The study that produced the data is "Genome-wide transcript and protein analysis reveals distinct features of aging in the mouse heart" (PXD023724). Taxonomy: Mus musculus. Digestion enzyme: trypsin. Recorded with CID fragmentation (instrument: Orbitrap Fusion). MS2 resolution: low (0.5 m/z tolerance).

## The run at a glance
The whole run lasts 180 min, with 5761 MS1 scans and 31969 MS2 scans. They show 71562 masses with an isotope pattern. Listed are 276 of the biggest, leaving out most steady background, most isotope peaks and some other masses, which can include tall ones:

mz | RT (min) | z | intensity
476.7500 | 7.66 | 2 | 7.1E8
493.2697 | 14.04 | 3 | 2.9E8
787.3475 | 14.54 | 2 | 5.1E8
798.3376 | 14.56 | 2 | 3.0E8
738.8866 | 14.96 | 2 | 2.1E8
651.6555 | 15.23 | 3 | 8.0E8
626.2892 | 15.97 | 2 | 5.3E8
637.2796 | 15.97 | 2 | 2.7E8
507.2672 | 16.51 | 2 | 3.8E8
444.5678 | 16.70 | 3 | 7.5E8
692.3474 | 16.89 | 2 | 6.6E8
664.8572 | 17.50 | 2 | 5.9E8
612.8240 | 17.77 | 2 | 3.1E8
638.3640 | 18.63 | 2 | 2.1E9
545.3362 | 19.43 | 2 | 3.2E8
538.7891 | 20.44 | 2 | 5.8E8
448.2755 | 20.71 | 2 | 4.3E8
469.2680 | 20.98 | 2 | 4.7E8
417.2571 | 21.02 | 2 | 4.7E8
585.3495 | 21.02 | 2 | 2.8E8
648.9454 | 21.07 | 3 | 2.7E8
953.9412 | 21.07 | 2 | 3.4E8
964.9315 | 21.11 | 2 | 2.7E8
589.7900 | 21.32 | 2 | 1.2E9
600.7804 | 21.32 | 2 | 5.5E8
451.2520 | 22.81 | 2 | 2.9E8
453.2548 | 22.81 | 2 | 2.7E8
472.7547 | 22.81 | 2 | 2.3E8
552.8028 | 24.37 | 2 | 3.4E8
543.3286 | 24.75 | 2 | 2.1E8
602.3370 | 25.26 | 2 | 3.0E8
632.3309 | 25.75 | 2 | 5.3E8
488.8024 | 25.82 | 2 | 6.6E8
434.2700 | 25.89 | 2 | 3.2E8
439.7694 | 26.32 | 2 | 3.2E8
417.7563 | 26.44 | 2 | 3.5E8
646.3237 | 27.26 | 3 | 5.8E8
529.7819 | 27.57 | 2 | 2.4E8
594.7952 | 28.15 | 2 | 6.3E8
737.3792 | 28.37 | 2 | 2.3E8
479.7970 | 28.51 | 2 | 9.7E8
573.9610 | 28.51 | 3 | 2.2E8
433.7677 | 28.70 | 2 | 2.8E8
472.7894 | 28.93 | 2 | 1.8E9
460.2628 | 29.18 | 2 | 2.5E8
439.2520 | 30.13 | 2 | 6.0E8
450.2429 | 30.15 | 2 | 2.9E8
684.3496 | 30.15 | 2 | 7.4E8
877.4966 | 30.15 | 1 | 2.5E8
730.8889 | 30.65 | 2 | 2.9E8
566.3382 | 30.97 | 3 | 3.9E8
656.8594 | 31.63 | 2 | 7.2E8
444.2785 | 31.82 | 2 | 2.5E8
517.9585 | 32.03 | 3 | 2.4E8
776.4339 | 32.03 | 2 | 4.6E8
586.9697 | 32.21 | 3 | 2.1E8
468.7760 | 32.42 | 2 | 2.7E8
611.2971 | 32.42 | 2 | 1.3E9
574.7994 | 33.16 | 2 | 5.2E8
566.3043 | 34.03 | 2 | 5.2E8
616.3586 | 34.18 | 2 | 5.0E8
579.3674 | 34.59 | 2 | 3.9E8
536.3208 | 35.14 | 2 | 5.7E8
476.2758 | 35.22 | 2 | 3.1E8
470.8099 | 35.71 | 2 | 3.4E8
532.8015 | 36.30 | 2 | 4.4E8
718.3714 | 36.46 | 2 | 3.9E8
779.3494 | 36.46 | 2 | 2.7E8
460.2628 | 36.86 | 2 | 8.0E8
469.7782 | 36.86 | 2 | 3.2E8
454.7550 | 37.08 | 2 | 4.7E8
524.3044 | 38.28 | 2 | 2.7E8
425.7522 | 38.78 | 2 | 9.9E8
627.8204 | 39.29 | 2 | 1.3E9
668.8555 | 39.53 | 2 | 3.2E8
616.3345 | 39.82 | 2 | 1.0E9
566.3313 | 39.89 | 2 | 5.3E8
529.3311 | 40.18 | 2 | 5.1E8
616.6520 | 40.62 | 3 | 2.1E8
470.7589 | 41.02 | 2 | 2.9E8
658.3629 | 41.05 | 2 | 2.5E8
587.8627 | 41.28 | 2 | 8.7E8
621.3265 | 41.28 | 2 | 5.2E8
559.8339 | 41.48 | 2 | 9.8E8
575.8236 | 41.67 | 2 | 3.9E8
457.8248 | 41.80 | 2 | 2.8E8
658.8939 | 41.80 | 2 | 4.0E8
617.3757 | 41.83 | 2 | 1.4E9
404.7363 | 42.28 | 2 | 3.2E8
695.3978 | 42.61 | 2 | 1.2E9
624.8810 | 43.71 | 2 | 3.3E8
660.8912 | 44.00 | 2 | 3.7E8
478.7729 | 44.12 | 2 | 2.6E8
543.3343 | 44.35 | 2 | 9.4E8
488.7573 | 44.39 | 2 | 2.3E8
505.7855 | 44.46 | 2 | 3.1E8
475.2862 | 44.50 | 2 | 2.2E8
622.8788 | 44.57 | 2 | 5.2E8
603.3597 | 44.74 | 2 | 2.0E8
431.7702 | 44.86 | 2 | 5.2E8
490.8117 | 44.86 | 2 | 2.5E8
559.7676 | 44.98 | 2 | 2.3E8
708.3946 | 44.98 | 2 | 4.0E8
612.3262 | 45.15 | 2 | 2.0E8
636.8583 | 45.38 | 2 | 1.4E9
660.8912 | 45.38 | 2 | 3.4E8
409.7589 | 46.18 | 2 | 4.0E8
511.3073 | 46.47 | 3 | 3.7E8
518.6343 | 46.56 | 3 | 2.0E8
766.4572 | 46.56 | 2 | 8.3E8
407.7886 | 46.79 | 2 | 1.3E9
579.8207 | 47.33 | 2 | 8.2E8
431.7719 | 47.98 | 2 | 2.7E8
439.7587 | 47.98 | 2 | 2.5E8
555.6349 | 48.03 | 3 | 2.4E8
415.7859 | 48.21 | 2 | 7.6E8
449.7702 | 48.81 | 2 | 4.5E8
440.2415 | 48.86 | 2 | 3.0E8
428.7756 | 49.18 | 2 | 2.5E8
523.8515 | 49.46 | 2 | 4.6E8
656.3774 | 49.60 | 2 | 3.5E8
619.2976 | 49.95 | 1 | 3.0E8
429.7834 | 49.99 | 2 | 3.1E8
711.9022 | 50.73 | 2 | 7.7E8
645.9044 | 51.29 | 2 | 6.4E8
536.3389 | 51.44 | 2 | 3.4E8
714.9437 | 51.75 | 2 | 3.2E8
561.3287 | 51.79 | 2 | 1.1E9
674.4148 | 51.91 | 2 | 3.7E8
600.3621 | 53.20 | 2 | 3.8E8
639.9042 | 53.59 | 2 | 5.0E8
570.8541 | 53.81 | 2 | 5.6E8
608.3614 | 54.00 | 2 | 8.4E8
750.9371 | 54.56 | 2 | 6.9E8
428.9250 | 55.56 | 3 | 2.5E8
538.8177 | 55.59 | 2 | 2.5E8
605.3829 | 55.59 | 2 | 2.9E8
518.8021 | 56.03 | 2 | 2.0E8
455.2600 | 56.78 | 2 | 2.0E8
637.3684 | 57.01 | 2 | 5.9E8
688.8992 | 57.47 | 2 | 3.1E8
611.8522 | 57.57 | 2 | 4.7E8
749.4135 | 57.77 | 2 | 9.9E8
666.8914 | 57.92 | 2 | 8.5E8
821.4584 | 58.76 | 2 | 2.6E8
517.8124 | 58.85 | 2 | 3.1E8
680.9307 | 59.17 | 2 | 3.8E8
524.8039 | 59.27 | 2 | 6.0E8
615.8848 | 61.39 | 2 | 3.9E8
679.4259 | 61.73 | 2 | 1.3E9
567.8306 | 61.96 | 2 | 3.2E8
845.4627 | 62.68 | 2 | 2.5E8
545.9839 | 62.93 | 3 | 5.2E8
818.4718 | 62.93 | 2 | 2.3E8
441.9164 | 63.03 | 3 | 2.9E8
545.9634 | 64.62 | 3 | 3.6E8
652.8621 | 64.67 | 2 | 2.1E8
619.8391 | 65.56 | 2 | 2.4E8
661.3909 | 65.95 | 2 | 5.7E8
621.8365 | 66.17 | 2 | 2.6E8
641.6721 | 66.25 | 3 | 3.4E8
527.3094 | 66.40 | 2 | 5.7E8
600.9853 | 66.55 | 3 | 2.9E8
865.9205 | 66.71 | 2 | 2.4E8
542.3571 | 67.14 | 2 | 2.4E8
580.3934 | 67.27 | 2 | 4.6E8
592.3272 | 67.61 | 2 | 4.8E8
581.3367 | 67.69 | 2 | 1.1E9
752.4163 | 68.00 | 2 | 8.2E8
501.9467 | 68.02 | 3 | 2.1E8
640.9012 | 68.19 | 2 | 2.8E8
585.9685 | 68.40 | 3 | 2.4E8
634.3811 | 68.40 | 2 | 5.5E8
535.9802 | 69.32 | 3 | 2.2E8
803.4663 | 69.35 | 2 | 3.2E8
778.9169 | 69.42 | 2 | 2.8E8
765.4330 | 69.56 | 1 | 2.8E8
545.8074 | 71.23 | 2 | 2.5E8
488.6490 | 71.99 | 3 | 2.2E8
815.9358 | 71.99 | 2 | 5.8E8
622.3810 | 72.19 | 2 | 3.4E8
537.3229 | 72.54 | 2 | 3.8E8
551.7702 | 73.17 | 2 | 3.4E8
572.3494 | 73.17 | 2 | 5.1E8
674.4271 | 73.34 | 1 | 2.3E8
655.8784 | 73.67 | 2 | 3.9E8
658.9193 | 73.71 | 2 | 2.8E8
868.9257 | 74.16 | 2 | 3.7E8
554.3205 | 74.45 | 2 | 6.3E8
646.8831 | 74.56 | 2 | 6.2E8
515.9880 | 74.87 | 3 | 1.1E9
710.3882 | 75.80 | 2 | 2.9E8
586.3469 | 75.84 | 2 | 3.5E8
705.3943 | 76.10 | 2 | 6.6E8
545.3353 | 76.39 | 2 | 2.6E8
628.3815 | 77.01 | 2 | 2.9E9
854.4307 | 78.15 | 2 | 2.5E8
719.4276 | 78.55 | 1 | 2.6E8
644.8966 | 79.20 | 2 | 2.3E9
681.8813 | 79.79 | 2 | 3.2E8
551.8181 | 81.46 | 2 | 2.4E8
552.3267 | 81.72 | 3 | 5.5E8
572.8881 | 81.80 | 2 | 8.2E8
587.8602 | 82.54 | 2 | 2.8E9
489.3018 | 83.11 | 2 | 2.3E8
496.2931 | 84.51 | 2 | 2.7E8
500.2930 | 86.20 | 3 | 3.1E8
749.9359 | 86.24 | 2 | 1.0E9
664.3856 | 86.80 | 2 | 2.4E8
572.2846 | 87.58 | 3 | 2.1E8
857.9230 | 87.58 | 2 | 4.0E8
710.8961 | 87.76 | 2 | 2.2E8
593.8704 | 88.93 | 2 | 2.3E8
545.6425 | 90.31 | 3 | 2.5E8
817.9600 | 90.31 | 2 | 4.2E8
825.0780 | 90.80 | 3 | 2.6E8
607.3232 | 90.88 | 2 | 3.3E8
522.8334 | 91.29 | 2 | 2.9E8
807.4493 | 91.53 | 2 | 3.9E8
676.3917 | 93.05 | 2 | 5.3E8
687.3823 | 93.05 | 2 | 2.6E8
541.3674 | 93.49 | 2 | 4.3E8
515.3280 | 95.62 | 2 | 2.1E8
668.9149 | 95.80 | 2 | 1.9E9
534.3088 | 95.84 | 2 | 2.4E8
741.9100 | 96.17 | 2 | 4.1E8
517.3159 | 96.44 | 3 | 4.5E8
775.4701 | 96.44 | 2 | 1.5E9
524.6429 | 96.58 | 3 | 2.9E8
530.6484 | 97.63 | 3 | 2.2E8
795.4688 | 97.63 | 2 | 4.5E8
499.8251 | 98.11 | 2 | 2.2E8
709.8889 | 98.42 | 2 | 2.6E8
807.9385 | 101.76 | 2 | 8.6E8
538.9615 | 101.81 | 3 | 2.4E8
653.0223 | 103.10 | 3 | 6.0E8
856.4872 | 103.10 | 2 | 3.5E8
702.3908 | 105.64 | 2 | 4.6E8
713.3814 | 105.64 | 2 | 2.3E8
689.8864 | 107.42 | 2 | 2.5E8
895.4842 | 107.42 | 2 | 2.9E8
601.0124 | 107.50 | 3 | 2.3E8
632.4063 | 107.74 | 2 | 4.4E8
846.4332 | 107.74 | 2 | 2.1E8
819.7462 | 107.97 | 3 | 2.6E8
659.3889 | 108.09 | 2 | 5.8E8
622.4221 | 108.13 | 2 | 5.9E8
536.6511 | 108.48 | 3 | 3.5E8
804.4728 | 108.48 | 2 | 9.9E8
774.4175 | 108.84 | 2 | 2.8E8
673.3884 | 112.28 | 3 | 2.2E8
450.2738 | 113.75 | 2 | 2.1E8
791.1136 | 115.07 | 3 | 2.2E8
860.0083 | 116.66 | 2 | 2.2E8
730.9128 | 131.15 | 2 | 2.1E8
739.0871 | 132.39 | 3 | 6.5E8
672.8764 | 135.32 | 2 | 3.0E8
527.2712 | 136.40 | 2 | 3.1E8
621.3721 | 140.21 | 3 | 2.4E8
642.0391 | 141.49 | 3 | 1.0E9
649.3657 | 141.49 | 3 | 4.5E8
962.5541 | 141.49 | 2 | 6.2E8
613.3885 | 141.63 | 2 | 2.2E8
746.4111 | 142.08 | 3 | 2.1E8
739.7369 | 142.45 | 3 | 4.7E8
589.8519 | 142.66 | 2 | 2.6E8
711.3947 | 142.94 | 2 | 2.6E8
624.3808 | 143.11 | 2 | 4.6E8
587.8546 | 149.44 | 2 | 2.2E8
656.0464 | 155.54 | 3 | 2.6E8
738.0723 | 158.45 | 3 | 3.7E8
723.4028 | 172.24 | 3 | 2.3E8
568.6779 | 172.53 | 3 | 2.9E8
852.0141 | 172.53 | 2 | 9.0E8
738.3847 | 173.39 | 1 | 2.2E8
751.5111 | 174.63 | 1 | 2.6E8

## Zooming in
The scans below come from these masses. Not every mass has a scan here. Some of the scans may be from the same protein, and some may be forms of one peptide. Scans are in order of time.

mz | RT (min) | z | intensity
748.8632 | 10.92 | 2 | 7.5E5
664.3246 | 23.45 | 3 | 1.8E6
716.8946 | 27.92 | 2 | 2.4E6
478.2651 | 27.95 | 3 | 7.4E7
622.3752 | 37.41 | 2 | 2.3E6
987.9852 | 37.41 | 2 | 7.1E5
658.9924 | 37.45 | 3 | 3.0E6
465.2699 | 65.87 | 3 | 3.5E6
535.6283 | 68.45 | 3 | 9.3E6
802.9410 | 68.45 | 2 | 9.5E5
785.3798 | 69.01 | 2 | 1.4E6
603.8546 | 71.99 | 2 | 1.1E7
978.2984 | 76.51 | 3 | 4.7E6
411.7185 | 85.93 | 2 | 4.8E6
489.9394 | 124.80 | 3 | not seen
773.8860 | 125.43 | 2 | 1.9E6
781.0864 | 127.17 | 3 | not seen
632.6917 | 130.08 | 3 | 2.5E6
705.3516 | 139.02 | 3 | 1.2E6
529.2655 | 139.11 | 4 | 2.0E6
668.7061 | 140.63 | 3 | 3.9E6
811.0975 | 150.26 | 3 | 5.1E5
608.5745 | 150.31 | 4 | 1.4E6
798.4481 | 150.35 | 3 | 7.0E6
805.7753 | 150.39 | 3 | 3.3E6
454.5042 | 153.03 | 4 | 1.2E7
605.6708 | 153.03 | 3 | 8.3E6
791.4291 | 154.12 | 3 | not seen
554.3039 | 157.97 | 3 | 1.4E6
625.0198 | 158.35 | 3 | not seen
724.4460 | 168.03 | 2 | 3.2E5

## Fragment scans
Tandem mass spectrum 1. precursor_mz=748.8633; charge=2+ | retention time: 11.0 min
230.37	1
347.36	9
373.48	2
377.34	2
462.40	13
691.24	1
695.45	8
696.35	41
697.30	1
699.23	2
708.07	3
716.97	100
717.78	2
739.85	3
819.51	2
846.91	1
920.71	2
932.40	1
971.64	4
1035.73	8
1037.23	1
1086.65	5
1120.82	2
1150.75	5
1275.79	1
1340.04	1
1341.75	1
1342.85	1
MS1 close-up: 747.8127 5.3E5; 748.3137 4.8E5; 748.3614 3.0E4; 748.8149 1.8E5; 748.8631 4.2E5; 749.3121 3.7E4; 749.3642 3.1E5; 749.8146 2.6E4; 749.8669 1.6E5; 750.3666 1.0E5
Matched peaks: 347.36 y3; 377.34 b1; 462.40 y4; 739.85 precursor-H2O++; 819.51 b5; 920.71 b6; 1035.73 b7; 1120.82 y10; 1150.75 b8
First choice: [+229.1629]-M[+15.9949]NSLQTDDTAR, firm, 99%
Source protein: Ig heavy chain V region MOPC 141 (P01819)

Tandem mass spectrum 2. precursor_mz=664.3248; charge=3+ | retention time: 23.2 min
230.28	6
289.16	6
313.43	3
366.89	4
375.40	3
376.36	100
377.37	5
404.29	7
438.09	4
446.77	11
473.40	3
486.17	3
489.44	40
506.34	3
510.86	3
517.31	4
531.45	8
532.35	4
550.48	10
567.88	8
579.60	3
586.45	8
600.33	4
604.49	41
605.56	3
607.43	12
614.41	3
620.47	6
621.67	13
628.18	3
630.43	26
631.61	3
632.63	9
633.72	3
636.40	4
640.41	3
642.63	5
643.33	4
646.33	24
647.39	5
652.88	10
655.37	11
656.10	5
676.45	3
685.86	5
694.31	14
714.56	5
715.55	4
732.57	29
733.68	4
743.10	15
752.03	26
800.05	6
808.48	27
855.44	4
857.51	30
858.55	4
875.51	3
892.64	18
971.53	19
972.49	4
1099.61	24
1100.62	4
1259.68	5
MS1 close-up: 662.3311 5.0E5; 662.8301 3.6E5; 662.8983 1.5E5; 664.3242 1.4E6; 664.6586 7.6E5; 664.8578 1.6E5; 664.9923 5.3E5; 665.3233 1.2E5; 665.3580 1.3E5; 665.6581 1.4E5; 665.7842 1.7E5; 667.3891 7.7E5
Matched peaks: 366.89 y4++; 376.36 y1; 446.77 y5++; 489.44 y2; 506.34 b2; 510.86 y6++; 550.48 b7++; 567.88 y7++; 586.45 y3-H2O; 604.49 y3; 605.56 y3 M+1; 607.43 b3; 630.43 b8++; 676.45 b4-H2O; 694.31 b9++ or b4; 714.56 y4-H2O; 732.57 y4; 733.68 y4 M+1; 743.10 b10-H2O++; 752.03 b10++; 857.51 b5; 858.55 b5 M+1; 875.51 y5-NH3; 892.64 y5; 971.53 b6; 972.49 b6 M+1; 1099.61 b7; 1100.62 b7 M+1; 1259.68 b8
First choice: [+229.1629]-M[+15.9949]ETSYNQC[+57.0215]QDLK[+229.1629], firm, 99%
Source protein: CAP-Gly domain-containing linker protein 1 (Clip1, Q922J3)

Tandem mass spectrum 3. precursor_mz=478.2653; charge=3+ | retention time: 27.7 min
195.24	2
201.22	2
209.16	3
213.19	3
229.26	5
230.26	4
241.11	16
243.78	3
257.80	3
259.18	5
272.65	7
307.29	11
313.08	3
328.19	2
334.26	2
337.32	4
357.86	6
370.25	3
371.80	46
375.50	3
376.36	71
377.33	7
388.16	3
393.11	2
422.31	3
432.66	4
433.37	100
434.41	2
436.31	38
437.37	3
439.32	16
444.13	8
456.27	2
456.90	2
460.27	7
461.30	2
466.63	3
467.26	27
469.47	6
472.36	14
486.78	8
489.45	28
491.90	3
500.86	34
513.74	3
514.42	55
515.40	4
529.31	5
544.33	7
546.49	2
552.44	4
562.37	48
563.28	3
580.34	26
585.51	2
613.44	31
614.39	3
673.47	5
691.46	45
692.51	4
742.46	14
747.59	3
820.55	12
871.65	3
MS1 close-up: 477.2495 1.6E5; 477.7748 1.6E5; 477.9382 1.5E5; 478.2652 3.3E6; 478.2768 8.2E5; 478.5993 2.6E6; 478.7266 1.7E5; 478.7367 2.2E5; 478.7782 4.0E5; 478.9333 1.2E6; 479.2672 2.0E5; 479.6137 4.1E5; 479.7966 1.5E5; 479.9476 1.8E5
Matched peaks: 307.29 b3++; 371.80 b4++; 376.36 y1; 433.37 y2; 434.41 y2 M+1; 436.31 b5++; 460.27 y6++; 472.36 precursor-H2O+++; 500.86 b6++; 514.42 b2; 515.40 b2 M+1; 562.37 y3; 563.28 y3 M+1; 613.44 b3; 614.39 b3 M+1; 673.47 y4-H2O; 691.46 y4; 692.51 y4 M+1; 742.46 b4; 820.55 y5; 871.65 b5
First choice: [+229.1629]-FHVEEEGK[+229.1629], firm, 99%
Source protein: Phosphoglycerate kinase 1 (Pgk1, P09411) (or a close relative)

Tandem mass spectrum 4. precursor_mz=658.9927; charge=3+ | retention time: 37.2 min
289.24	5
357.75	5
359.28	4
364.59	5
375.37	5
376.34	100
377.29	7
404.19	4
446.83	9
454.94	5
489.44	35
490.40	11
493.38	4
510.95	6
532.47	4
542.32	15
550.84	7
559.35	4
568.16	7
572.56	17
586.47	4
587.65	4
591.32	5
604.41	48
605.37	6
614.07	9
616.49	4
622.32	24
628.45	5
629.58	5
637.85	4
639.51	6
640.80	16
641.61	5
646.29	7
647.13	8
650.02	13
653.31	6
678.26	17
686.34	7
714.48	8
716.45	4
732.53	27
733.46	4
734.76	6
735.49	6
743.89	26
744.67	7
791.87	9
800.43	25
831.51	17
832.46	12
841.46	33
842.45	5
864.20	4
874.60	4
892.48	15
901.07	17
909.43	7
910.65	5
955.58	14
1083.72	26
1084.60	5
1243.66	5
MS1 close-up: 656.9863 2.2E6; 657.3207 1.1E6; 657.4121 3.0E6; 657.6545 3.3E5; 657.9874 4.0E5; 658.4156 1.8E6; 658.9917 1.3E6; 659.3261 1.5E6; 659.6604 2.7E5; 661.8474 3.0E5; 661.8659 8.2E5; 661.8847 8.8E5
Against scan 2, this peptide measures about 16.00 Da lighter. Shared peaks include that scan's y1, y2, y3, y4, y5, y5++ and y6++. Moved by the same mass, divided by the ion's charge: scan 2's b3 to 591.32, b5 to 841.46, b6 to 955.58, b7++ to 542.32, b8 to 1243.66.
Matched peaks: 359.28 y1-NH3; 376.34 y1; 377.29 y1 M+1; 446.83 y5++; 489.44 y2; 510.95 y6++; 542.32 b7++; 586.47 y3-H2O; 591.32 b3; 604.41 y3; 605.37 y3 M+1; 622.32 b8++; 678.26 b4; 686.34 b9++; 714.48 y4-H2O; 732.53 y4; 733.46 y4 M+1; 800.43 b11++; 841.46 b5; 842.45 b5 M+1; 874.60 y5-H2O; 892.48 y5; 955.58 b6; 1243.66 b8
First choice: [+229.1629]-METSYNQC[+57.0215]QDLK[+229.1629], firm, 99%
Source protein: CAP-Gly domain-containing linker protein 1 (Clip1, Q922J3)

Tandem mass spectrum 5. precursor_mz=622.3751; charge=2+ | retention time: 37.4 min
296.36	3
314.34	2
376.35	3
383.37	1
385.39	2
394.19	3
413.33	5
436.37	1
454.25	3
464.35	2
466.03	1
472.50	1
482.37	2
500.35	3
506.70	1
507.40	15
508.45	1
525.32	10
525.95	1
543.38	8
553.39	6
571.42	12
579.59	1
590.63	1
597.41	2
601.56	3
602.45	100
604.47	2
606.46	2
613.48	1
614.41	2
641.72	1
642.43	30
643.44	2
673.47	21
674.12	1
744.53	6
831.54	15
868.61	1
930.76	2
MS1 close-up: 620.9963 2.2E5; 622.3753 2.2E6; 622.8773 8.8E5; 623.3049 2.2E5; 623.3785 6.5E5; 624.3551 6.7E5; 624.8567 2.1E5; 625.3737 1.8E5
Matched peaks: 296.36 b3-H2O; 314.34 b3; 376.35 y1; 413.33 b4; 500.35 b5; 543.38 a6; 553.39 b6-H2O; 571.42 b6; 602.45 y3; 642.43 b7; 643.44 b7 M+1; 673.47 y4; 744.53 y5; 831.54 y6
First choice: VTLVSAAPEK[+229.1629], firm, 99%
Source protein: Acyl-coenzyme A thioesterase 13 (Acot13, Q9CQR4)

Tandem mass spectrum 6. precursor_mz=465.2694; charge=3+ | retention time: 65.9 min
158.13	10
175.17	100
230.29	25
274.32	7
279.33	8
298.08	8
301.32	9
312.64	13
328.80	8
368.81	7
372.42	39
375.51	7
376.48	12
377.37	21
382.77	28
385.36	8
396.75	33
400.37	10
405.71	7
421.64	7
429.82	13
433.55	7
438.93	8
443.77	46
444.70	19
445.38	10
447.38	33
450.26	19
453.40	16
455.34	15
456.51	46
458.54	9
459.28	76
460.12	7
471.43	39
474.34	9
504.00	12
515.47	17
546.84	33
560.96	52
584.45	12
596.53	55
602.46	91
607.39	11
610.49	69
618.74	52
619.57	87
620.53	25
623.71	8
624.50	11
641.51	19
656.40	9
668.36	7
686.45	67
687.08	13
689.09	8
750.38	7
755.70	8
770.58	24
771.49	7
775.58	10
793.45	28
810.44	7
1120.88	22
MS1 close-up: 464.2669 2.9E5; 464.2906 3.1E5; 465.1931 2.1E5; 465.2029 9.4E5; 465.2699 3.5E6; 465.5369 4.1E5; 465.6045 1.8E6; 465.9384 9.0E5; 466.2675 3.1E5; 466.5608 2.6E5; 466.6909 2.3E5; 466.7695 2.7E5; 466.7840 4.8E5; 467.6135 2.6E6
Matched peaks: none made
First choice: no reliable match

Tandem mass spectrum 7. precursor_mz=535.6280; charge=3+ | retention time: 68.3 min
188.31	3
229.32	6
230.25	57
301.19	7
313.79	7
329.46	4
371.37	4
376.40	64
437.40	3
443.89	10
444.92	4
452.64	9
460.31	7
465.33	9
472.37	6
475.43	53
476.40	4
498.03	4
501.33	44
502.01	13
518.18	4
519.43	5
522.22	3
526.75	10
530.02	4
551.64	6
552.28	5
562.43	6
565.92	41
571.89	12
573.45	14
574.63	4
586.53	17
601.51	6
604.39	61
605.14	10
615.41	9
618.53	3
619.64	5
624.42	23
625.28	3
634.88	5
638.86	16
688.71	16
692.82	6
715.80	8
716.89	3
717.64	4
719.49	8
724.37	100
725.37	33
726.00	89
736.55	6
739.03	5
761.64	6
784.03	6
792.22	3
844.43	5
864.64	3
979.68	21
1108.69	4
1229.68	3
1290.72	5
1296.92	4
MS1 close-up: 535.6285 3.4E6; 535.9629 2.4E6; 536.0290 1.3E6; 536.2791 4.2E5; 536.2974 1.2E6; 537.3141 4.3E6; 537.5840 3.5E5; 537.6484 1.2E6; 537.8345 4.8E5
Matched peaks: 329.46 b1; 371.37 y4++; 376.40 y1; 460.31 b2; 475.43 y2; 476.40 y2 M+1; 501.33 b6++; 565.92 b7++; 573.45 b3 or y7++; 586.53 y3-H2O; 604.39 y3; 615.41 b8++; 638.86 y8++; 736.55 b4; 864.64 b5; 1229.68 b8
First choice: [+229.1629]-VMIYQDEVK[+229.1629] with a sodium ion in place of a proton (+21.982 Da) (unlocalised), good, 90%
Source protein: Caveolae-associated protein 1 (Cavin1, O54724)

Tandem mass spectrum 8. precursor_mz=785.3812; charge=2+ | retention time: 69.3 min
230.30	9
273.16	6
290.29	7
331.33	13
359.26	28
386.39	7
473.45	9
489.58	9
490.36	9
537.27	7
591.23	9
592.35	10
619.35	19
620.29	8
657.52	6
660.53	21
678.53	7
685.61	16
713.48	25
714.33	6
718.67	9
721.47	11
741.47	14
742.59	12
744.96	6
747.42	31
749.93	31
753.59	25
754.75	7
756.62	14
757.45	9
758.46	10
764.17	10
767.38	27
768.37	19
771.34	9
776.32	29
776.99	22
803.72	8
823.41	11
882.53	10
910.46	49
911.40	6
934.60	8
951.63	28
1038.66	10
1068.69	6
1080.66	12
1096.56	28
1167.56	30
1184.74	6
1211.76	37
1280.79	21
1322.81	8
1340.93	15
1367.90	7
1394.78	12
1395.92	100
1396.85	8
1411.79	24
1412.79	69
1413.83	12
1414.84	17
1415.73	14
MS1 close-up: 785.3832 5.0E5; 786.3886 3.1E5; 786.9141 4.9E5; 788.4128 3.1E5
Matched peaks: 273.16 y2-NH3; 290.29 y2; 331.33 a1; 359.26 b1; 386.39 y3-NH3; 490.36 b2; 591.23 a3; 619.35 b3; 620.29 b3 M+1; 660.53 y5; 747.42 b4; 776.32 precursor-H2O++; 823.41 y6; 882.53 a5; 910.46 b5; 911.40 b5 M+1; 934.60 y7-NH3; 951.63 y7; 1068.69 a6; 1080.66 y8; 1096.56 b6; 1167.56 b7; 1211.76 y9; 1280.79 b8
First choice: [+229.1629]-EMEQYWAIDR, firm, 99%
Source protein: Complement component C8 beta chain (C8b, Q8BH35)

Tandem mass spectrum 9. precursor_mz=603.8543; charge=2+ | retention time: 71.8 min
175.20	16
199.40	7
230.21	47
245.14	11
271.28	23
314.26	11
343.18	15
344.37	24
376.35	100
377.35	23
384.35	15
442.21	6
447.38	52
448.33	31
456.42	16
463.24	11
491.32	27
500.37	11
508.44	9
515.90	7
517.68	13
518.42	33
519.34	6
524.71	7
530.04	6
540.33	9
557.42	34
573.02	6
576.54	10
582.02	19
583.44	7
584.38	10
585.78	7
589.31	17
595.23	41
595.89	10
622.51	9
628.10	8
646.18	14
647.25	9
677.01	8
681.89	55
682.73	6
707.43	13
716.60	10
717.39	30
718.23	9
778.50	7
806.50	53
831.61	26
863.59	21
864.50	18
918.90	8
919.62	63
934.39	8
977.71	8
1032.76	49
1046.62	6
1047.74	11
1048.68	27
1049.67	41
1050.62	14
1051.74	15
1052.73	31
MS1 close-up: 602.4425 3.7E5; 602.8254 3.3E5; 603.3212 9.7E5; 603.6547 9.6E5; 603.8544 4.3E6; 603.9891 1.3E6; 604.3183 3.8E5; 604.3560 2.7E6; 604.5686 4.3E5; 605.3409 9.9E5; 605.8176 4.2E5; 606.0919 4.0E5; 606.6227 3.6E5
Matched peaks: 175.20 y1; 271.28 y2-NH3; 344.37 b1; 384.35 y3-NH3; 491.32 b2; 500.37 y4; 583.44 y5-H2O; 589.31 b3-NH3; 595.23 precursor-H2O++; 707.43 b4; 716.60 y6; 778.50 a5; 806.50 b5; 863.59 y7; 919.62 b6; 1032.76 b7
First choice: [+229.1629]-NFDTVIIR, firm, 99%
Source protein: AFG1-like ATPase (Afg1l, Q3V384)

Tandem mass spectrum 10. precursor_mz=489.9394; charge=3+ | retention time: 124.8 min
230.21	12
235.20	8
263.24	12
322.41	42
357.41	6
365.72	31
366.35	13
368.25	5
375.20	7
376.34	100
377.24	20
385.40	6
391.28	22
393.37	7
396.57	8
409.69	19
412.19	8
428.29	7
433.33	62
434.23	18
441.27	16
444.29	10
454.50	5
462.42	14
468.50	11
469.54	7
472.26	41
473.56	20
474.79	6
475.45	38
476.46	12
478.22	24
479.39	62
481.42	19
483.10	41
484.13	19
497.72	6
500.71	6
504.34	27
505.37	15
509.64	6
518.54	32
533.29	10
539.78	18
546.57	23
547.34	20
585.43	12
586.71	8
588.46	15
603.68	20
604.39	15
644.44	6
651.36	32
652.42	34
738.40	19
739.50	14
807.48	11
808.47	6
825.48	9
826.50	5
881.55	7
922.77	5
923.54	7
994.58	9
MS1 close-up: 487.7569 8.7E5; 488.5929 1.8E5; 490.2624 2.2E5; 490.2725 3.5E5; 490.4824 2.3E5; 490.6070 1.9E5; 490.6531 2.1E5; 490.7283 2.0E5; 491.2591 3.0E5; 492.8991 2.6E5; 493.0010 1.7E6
Matched peaks: 235.20 a2; 263.24 b2; 322.41 y4++; 365.72 y5++; 376.34 y1; 377.24 y1 M+1; 391.28 b3; 409.69 y6++; 433.33 y2; 434.23 y2 M+1; 483.10 y7++; 504.34 b4; 518.54 b9++; 539.78 y8++; 546.57 y3; 603.68 y9++; 651.36 b5; 738.40 b6; 825.48 b7; 826.50 b7 M+1
First choice: DFQLFSSPLGK[+229.1629], firm, 99%
Source protein: Serotransferrin (Tf, Q921I1)

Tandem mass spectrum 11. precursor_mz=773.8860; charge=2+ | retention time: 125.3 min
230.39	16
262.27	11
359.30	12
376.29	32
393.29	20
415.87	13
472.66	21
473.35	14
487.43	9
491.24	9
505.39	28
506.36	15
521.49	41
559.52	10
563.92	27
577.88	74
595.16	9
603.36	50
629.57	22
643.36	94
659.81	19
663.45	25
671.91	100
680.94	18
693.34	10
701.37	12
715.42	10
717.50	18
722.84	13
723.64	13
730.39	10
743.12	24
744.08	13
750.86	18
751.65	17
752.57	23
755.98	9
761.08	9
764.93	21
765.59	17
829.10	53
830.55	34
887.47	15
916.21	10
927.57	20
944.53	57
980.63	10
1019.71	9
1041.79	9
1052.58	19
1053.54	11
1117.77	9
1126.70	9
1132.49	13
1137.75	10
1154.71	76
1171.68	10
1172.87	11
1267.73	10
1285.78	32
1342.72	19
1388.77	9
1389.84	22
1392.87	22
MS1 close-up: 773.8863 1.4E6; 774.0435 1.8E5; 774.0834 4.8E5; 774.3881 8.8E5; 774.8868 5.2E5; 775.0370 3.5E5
Matched peaks: 262.27 y2; 359.30 b1; 393.29 y3; 487.43 a2; 506.36 y4; 521.49 b6++; 577.88 b7++; 603.36 y5; 643.36 b8++; 671.91 b9++; 701.37 b3; 717.50 y6; 764.93 precursor-H2O++; 830.55 b4; 927.57 b5-NH3; 944.53 b5; 1126.70 a7; 1137.75 b7-NH3; 1154.71 b7; 1267.73 b8-H2O; 1285.78 b8; 1342.72 b9
First choice: [+229.1629]-ERWENPLMGW, firm, 99%
Source protein: NADH dehydrogenase [ubiquinone] iron-sulfur protein 4, mitochondrial (Ndufs4, Q9CXZ1)

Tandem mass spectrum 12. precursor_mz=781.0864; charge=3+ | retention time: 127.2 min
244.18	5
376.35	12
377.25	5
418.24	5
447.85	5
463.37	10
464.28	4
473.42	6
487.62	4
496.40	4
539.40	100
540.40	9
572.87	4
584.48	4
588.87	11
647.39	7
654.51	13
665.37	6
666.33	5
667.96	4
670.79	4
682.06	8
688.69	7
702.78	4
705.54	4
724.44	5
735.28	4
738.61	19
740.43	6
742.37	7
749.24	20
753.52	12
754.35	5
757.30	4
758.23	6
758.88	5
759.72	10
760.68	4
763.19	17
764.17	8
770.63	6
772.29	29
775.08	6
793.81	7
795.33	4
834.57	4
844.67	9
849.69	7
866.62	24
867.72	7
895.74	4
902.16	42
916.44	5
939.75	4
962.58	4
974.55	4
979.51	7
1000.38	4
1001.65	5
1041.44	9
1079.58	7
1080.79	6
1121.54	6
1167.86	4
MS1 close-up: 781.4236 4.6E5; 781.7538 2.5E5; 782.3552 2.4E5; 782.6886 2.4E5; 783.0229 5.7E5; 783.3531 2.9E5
Matched peaks: 447.85 b5++; 539.40 y5; 588.87 b8++; 654.51 y6; 682.06 b9++; 724.44 y13++; 738.61 b10++; 753.52 y7; 754.35 y7 M+1; 844.67 b12++; 866.62 y8; 867.72 y8 M+1; 902.16 b13++; 1079.58 b7
First choice: [+229.1629]-TRYEDANPWLLVDPVAPR, firm, 99%
Source protein: Multiple inositol polyphosphate phosphatase 1 (Minpp1, Q9Z2L6)

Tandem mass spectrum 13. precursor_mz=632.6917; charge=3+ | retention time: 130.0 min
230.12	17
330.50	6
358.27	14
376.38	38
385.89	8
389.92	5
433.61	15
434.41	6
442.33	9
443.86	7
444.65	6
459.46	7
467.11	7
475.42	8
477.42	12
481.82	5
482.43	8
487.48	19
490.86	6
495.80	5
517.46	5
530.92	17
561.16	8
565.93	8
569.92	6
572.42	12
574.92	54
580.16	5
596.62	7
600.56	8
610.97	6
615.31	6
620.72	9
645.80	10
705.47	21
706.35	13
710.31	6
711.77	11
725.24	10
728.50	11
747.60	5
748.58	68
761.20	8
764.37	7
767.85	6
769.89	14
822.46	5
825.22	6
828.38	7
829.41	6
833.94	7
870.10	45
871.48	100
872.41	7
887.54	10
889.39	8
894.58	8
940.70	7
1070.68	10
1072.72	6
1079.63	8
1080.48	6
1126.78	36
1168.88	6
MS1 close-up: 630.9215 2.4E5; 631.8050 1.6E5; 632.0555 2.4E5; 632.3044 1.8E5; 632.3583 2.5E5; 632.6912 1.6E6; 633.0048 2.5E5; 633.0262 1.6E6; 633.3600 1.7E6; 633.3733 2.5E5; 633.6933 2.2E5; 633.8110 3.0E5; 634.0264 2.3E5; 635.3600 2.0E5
Matched peaks: 358.27 b1; 376.38 y1; 459.46 a2; 475.42 y2; 487.48 b2; 565.93 b8-H2O++; 572.42 a3; 574.92 b8++; 600.56 b3; 705.47 y10++; 711.77 b10++; 728.50 b4; 748.58 y4; 761.20 b11++ or y11-H2O++; 769.89 y11++; 940.70 b6; 1168.88 y8
First choice: [+229.1629]-QELQVIADLC[+57.0215]VK[+229.1629] + a sodium ion in place of a proton (+21.982 Da) (site open), good, 90%
Source protein: Kynurenine--oxoglutarate transaminase 3 (Kyat3, Q71RI9)

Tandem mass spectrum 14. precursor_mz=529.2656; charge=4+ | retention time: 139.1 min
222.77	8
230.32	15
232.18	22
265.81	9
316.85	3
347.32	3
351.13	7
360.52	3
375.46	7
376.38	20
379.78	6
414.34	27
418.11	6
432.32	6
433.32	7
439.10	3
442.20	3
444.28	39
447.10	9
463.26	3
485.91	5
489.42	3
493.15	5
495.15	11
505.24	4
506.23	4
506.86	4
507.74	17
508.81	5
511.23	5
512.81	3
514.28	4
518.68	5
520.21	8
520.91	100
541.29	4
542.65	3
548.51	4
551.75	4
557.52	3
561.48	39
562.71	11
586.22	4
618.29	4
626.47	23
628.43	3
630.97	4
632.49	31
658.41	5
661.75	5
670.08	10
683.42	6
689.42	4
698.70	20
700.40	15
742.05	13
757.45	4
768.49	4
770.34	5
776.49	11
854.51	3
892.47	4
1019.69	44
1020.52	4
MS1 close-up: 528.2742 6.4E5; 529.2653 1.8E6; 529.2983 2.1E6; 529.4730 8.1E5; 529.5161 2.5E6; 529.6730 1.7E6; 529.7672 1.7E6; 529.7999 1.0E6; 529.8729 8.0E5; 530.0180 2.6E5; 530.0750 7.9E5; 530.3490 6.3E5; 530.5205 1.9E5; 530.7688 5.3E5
Matched peaks: 232.18 y2; 347.32 y3; 414.34 b2; 444.28 y4; 561.48 b3; 626.47 y11++; 630.97 b10++; 632.49 b4; 658.41 y6; 670.08 y12++; 698.70 y13++; 742.05 y14++; 757.45 y7; 776.49 b6; 854.51 y8
First choice: [+229.1629]-AIFASGSPFDPVTLPDGR with a calcium ion in place of two protons (+37.947 Da); the site is not settled, good, 90%
Source protein: NADP-dependent malic enzyme (Me1, P06801)

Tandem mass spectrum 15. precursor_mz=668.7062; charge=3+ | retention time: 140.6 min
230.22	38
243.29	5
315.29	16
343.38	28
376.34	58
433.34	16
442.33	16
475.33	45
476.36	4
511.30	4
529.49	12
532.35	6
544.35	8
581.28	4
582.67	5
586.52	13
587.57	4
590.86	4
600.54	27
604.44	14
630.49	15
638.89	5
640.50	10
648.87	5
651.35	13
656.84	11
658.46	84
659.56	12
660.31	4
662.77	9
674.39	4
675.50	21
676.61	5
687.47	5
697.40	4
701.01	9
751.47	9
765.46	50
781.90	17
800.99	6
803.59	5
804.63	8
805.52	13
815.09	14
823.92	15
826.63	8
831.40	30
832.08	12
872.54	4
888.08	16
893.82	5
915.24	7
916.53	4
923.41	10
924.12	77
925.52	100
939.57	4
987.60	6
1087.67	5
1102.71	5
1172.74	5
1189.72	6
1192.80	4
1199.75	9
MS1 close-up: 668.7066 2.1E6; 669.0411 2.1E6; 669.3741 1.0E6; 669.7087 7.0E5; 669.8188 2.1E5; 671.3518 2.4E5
Matched peaks: none made
First choice: no reliable match

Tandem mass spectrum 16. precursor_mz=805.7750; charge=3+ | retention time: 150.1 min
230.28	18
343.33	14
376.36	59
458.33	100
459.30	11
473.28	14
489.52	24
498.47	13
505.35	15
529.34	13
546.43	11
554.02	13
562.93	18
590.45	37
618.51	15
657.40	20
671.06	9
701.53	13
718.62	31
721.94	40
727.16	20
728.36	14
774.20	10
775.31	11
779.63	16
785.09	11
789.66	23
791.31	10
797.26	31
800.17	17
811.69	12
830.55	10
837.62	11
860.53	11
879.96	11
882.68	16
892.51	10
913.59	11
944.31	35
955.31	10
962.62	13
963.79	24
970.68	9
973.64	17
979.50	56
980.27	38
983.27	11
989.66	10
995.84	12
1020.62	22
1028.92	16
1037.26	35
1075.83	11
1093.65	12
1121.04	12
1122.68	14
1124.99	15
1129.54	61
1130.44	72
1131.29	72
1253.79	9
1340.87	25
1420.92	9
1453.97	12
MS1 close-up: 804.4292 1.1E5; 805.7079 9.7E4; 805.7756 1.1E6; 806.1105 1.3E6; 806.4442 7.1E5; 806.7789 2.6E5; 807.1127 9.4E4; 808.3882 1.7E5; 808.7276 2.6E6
Matched peaks: none made
First choice: none found

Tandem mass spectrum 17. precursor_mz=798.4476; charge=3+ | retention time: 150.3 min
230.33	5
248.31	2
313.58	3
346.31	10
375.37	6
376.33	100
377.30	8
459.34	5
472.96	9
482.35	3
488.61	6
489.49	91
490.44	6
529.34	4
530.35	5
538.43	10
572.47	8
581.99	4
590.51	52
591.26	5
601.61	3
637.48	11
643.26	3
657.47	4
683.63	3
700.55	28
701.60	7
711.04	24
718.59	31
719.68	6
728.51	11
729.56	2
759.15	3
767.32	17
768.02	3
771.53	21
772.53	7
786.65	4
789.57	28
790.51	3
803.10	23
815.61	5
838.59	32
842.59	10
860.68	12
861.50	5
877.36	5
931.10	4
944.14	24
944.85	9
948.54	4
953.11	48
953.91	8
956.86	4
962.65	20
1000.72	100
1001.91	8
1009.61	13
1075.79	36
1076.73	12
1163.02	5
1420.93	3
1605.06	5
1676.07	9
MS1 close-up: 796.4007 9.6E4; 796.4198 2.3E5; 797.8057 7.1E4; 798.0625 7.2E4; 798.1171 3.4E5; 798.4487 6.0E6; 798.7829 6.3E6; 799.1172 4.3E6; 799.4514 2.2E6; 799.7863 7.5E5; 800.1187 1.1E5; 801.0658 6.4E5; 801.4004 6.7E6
Matched peaks: 376.33 y1; 377.30 y1 M+1; 489.49 y2; 490.44 y2 M+1; 529.34 b3; 538.43 b8++; 572.47 y3-H2O; 581.99 b9++; 590.51 y3; 637.48 b10-H2O++; 657.47 b4; 700.55 y4-H2O or a5; 711.04 b11++; 718.59 y4; 719.68 y4 M+1; 728.51 b5; 729.56 b5 M+1; 767.32 b12++; 771.53 y5-H2O; 772.53 y5-H2O M+1; 789.57 y5; 790.51 y5 M+1; 803.10 b13++; 815.61 b6; 838.59 b14++; 842.59 y6-H2O; 860.68 y6; 861.50 y6 M+1; 944.14 b16-H2O++; 953.11 b16++; 962.65 b7; 1000.72 b17-H2O++; 1009.61 b17++; 1075.79 b8; 1076.73 b8 M+1; 1420.93 b11; 1605.06 b13; 1676.07 b14
First choice: [+229.1629]-LDAQASFLSEELAAQTIK[+229.1629], firm, 99%
Source protein: Inter-alpha-trypsin inhibitor heavy chain H1 (Itih1, Q61702)

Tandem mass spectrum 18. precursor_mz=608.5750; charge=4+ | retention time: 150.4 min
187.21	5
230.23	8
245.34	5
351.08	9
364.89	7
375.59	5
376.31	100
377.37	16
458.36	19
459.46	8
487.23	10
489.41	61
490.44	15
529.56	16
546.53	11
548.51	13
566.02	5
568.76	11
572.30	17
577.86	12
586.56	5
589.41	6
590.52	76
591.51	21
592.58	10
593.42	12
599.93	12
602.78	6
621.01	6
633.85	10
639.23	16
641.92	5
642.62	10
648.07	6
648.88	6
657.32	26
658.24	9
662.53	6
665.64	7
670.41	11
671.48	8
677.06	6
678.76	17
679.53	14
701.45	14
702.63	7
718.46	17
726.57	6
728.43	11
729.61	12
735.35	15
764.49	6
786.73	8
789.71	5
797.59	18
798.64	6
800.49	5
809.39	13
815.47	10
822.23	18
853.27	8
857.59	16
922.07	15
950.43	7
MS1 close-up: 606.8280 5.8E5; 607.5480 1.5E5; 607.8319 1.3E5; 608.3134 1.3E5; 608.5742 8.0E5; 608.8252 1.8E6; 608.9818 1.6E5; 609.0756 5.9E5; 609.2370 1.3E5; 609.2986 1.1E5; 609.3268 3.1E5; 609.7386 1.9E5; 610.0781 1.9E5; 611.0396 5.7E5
Against scan 17, the neutral mass is about 37.95 Da heavier. The peaks in common include that scan's b4, b5, b6, y1, y2, y3, y4 and y5. Shifted by that mass, divided by the ion's charge: that scan's b12++ to 786.73, b13++ to 822.23, b14++ to 857.59.
Matched peaks: 245.34 y2++; 376.31 y1; 377.37 y1 M+1; 458.36 b2; 459.46 b2 M+1; 489.41 y2; 490.44 y2 M+1; 590.52 y3; 591.51 y3 M+1; 657.32 b4; 658.24 b4 M+1; 665.64 b10++; 678.76 y10++; 701.45 y4-NH3; 702.63 y4-NH3 M+1; 718.46 y4; 726.57 y11-H2O++; 728.43 b5; 735.35 y11++; 786.73 b12++; 789.71 y5; 809.39 y12++; 815.47 b6; 822.23 b13++; 857.59 b14++
First choice: [+229.1629]-LDAQASFLSEELAAQTIK[+229.1629] + a calcium ion in place of two protons (+37.947 Da) (site open), good, 90%
Source protein: Inter-alpha-trypsin inhibitor heavy chain H1 (Itih1, Q61702)

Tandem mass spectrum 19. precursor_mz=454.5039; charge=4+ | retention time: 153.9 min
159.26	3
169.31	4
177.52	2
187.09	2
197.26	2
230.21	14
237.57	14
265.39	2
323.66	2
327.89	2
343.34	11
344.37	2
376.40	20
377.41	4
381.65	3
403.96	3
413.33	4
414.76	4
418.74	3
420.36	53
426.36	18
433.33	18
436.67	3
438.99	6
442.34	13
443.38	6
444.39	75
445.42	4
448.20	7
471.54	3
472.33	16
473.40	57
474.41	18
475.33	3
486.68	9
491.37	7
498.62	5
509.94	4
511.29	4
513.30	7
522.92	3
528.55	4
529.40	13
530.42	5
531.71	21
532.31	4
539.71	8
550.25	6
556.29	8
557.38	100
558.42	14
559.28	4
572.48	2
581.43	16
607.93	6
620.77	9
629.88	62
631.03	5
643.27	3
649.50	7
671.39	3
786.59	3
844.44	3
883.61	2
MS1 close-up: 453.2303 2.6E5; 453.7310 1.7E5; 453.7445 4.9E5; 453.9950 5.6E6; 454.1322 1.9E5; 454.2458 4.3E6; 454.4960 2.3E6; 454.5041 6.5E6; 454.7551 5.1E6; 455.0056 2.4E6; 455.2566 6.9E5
Matched peaks: 343.34 b1; 376.40 y1; 377.41 y1 M+1; 444.39 b2; 445.42 b2 M+1; 511.29 y2-H2O; 529.40 y2; 530.42 y2 M+1; 531.71 y7++; 557.38 b3; 558.42 b3 M+1; 581.43 y8++; 629.88 y9++
First choice: [+229.1629]-ITLPVDFVTADK[+229.1629] plus a calcium ion in place of two protons (+37.947 Da), site not determined, good, 90%
Source protein: Phosphoglycerate kinase 1 (Pgk1, P09411)

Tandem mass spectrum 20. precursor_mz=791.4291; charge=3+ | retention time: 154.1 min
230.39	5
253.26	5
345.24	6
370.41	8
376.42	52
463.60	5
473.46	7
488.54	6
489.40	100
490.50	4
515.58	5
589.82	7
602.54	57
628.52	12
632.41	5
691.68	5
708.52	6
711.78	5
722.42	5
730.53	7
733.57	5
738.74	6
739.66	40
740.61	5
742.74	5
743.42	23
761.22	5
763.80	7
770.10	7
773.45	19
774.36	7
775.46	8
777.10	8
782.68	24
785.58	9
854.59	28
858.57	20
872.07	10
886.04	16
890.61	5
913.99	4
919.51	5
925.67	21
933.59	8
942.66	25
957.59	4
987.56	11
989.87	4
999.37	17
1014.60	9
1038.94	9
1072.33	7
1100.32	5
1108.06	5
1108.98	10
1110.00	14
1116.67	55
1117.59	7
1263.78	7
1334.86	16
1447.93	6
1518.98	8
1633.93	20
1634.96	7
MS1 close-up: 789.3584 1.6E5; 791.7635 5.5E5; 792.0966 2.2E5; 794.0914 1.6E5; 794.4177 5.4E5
Matched peaks: 345.24 b1; 370.41 y4++; 376.42 y1; 463.60 y6++; 489.40 y2; 490.50 y2 M+1; 602.54 y3; 628.52 b4; 632.41 b9++; 739.66 y4; 740.61 y4 M+1; 743.42 b5; 785.58 precursor-H2O+++; 854.59 y5; 858.57 b6; 886.04 b14++; 925.67 y6; 933.59 b15-H2O++; 942.66 b15++; 987.56 b7; 999.37 b16++; 1014.60 y16++; 1038.94 y7; 1110.00 y8; 1116.67 b8; 1117.59 b8 M+1; 1263.78 b9; 1334.86 b10; 1447.93 b11; 1518.98 b12; 1633.93 b13; 1634.96 b13 M+1
First choice: [+229.1629]-DGLLDDEEFALAN[+0.9840]HLIK[+229.1629], firm, 99%
Source protein: EH domain-containing protein 1 (Ehd1, Q9WVK4)

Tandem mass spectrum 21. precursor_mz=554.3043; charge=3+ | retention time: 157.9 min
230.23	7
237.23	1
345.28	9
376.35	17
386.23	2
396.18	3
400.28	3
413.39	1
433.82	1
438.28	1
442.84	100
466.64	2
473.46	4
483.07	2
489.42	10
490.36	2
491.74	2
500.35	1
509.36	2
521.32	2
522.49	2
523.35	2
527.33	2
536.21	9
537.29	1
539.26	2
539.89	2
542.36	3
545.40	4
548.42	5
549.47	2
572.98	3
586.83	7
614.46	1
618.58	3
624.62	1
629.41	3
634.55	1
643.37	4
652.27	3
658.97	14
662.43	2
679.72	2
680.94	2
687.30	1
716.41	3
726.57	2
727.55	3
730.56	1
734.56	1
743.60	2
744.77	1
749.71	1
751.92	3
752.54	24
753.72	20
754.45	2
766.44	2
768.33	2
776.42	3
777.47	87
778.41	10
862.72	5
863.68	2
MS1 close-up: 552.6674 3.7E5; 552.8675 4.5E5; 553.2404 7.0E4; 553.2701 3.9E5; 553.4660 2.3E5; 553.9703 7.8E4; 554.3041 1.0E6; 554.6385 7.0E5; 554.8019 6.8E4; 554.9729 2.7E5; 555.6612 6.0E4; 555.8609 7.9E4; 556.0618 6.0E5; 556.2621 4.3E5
Matched peaks: none made
First choice: unassigned

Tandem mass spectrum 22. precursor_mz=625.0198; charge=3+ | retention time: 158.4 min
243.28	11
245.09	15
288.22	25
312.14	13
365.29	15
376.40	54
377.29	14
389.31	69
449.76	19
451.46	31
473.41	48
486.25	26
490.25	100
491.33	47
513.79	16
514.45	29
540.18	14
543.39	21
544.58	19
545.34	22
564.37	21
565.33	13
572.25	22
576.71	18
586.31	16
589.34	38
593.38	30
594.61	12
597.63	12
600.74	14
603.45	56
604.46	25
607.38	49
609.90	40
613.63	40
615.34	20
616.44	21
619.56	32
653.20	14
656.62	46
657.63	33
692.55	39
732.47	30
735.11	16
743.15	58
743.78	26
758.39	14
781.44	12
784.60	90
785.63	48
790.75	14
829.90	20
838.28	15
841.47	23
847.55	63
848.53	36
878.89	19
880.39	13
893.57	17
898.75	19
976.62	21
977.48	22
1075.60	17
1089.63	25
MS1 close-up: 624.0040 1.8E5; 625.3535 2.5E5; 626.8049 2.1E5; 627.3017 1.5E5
Matched peaks: 288.22 y2; 389.31 y3; 490.25 y4; 513.79 b7++; 543.39 b3; 545.34 y9++; 603.45 y5; 604.46 y5 M+1; 656.62 b4; 692.55 b10++; 732.47 y6; 743.15 b11++; 784.60 b5 or b12-H2O++; 847.55 y7; 848.53 y7 M+1; 976.62 y8; 1089.63 y9
First choice: [+229.1629]-AELIQLEDEITTLR, firm, 99%
Source protein: Tumor protein D53 (Tpd52l1, O54818)

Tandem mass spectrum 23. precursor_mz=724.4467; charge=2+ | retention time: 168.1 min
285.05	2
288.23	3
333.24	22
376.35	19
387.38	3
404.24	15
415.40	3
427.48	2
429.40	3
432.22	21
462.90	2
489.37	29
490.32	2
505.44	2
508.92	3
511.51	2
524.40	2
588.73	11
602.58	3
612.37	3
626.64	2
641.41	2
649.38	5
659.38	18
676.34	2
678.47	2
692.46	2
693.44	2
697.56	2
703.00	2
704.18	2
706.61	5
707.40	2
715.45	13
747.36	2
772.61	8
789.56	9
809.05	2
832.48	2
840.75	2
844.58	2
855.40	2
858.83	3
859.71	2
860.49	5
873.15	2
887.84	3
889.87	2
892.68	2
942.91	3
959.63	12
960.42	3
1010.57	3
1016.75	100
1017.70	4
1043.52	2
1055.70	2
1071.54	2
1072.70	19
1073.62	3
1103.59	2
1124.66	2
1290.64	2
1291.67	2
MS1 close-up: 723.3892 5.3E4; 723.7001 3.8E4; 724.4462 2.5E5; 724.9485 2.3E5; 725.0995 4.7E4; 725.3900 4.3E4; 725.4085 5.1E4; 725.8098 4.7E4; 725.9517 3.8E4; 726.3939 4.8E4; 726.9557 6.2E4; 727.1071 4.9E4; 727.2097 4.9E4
Matched peaks: 333.24 b3; 376.35 y1; 404.24 a4; 415.40 b4-NH3; 432.22 b4; 489.37 y2; 490.32 y2 M+1; 508.92 y7++; 659.38 b6-NH3; 676.34 b6; 715.45 precursor-H2O++; 772.61 y5; 789.56 b7; 860.49 b8; 959.63 b9; 1016.75 y7; 1017.70 y7 M+1; 1072.70 b10; 1073.62 b10 M+1
First choice: ANFVPFIAVLK[+229.1629], firm, 99%
Source protein: AFG1-like ATPase (Afg1l, Q3V384)

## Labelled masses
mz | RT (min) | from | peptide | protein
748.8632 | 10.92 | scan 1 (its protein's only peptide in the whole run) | [+229.1629]-M[+15.9949]NSLQTDDTAR | Ig heavy chain V region MOPC 141 (P01819) (rests on one peptide)
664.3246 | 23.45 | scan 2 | [+229.1629]-M[+15.9949]ETSYNQC[+57.0215]QDLK[+229.1629] | Clip1
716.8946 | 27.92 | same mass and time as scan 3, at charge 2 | [+229.1629]-FHVEEEGK[+229.1629] | Pgk1 (or a close relative)
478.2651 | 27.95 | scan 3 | [+229.1629]-FHVEEEGK[+229.1629] | Pgk1 (or a close relative)
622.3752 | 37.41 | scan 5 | VTLVSAAPEK[+229.1629] | Acot13
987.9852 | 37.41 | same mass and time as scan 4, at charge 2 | [+229.1629]-METSYNQC[+57.0215]QDLK[+229.1629] | Clip1
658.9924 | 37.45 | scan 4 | [+229.1629]-METSYNQC[+57.0215]QDLK[+229.1629] | Clip1
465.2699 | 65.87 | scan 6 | no label | -
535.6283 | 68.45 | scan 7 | [+229.1629]-VMIYQDEVK[+229.1629] and a sodium ion in place of a proton (+21.982 Da), position not fixed by the fragments | Cavin1
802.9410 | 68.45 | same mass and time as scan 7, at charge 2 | [+229.1629]-VMIYQDEVK[+229.1629] and a sodium ion in place of a proton (+21.982 Da), position not fixed by the fragments | Cavin1
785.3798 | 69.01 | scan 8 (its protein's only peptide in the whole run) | [+229.1629]-EMEQYWAIDR | C8b (rests on one peptide)
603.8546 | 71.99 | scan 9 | [+229.1629]-NFDTVIIR | Afg1l
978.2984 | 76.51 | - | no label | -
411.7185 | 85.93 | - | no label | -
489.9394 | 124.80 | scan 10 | DFQLFSSPLGK[+229.1629] | Tf
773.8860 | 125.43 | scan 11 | [+229.1629]-ERWENPLMGW | Ndufs4
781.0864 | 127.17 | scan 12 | [+229.1629]-TRYEDANPWLLVDPVAPR | Minpp1
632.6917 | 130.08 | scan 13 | [+229.1629]-QELQVIADLC[+57.0215]VK[+229.1629] + a sodium ion in place of a proton (+21.982 Da) (site open) | Kyat3
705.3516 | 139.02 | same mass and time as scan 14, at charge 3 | [+229.1629]-AIFASGSPFDPVTLPDGR plus a calcium ion in place of two protons (+37.947 Da), site not determined | Me1
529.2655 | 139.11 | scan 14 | [+229.1629]-AIFASGSPFDPVTLPDGR with a calcium ion in place of two protons (+37.947 Da); the site is not settled | Me1
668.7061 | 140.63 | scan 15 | no label | -
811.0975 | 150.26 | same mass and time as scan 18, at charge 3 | [+229.1629]-LDAQASFLSEELAAQTIK[+229.1629] plus a calcium ion in place of two protons (+37.947 Da), site not determined | Itih1
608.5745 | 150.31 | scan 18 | [+229.1629]-LDAQASFLSEELAAQTIK[+229.1629] plus a calcium ion in place of two protons (+37.947 Da), site not determined | Itih1
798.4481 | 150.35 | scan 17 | [+229.1629]-LDAQASFLSEELAAQTIK[+229.1629] | Itih1
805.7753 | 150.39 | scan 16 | no label | -
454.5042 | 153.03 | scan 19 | [+229.1629]-ITLPVDFVTADK[+229.1629] and a calcium ion in place of two protons (+37.947 Da), position not fixed by the fragments | Pgk1
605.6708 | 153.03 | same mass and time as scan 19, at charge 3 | [+229.1629]-ITLPVDFVTADK[+229.1629], carrying a calcium ion in place of two protons (+37.947 Da) at an undetermined site | Pgk1
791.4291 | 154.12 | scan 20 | [+229.1629]-DGLLDDEEFALAN[+0.9840]HLIK[+229.1629] | Ehd1
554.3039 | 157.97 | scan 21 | no label | -
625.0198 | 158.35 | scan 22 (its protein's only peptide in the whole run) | [+229.1629]-AELIQLEDEITTLR | Tpd52l1 (rests on one peptide)
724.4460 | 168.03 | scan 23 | ANFVPFIAVLK[+229.1629] | Afg1l

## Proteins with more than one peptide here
- Scans 3 and 19: 2 peptides of Phosphoglycerate kinase 1 (Pgk1, P09411). These scans cover residues 124-131 and 280-291 of its 417 residues. 1 of the peptides could also come from a close relative.
- Scans 9 and 23: 2 peptides of AFG1-like ATPase (Afg1l, Q3V384). These scans cover residues 259-269 and 367-374 of its 480 residues.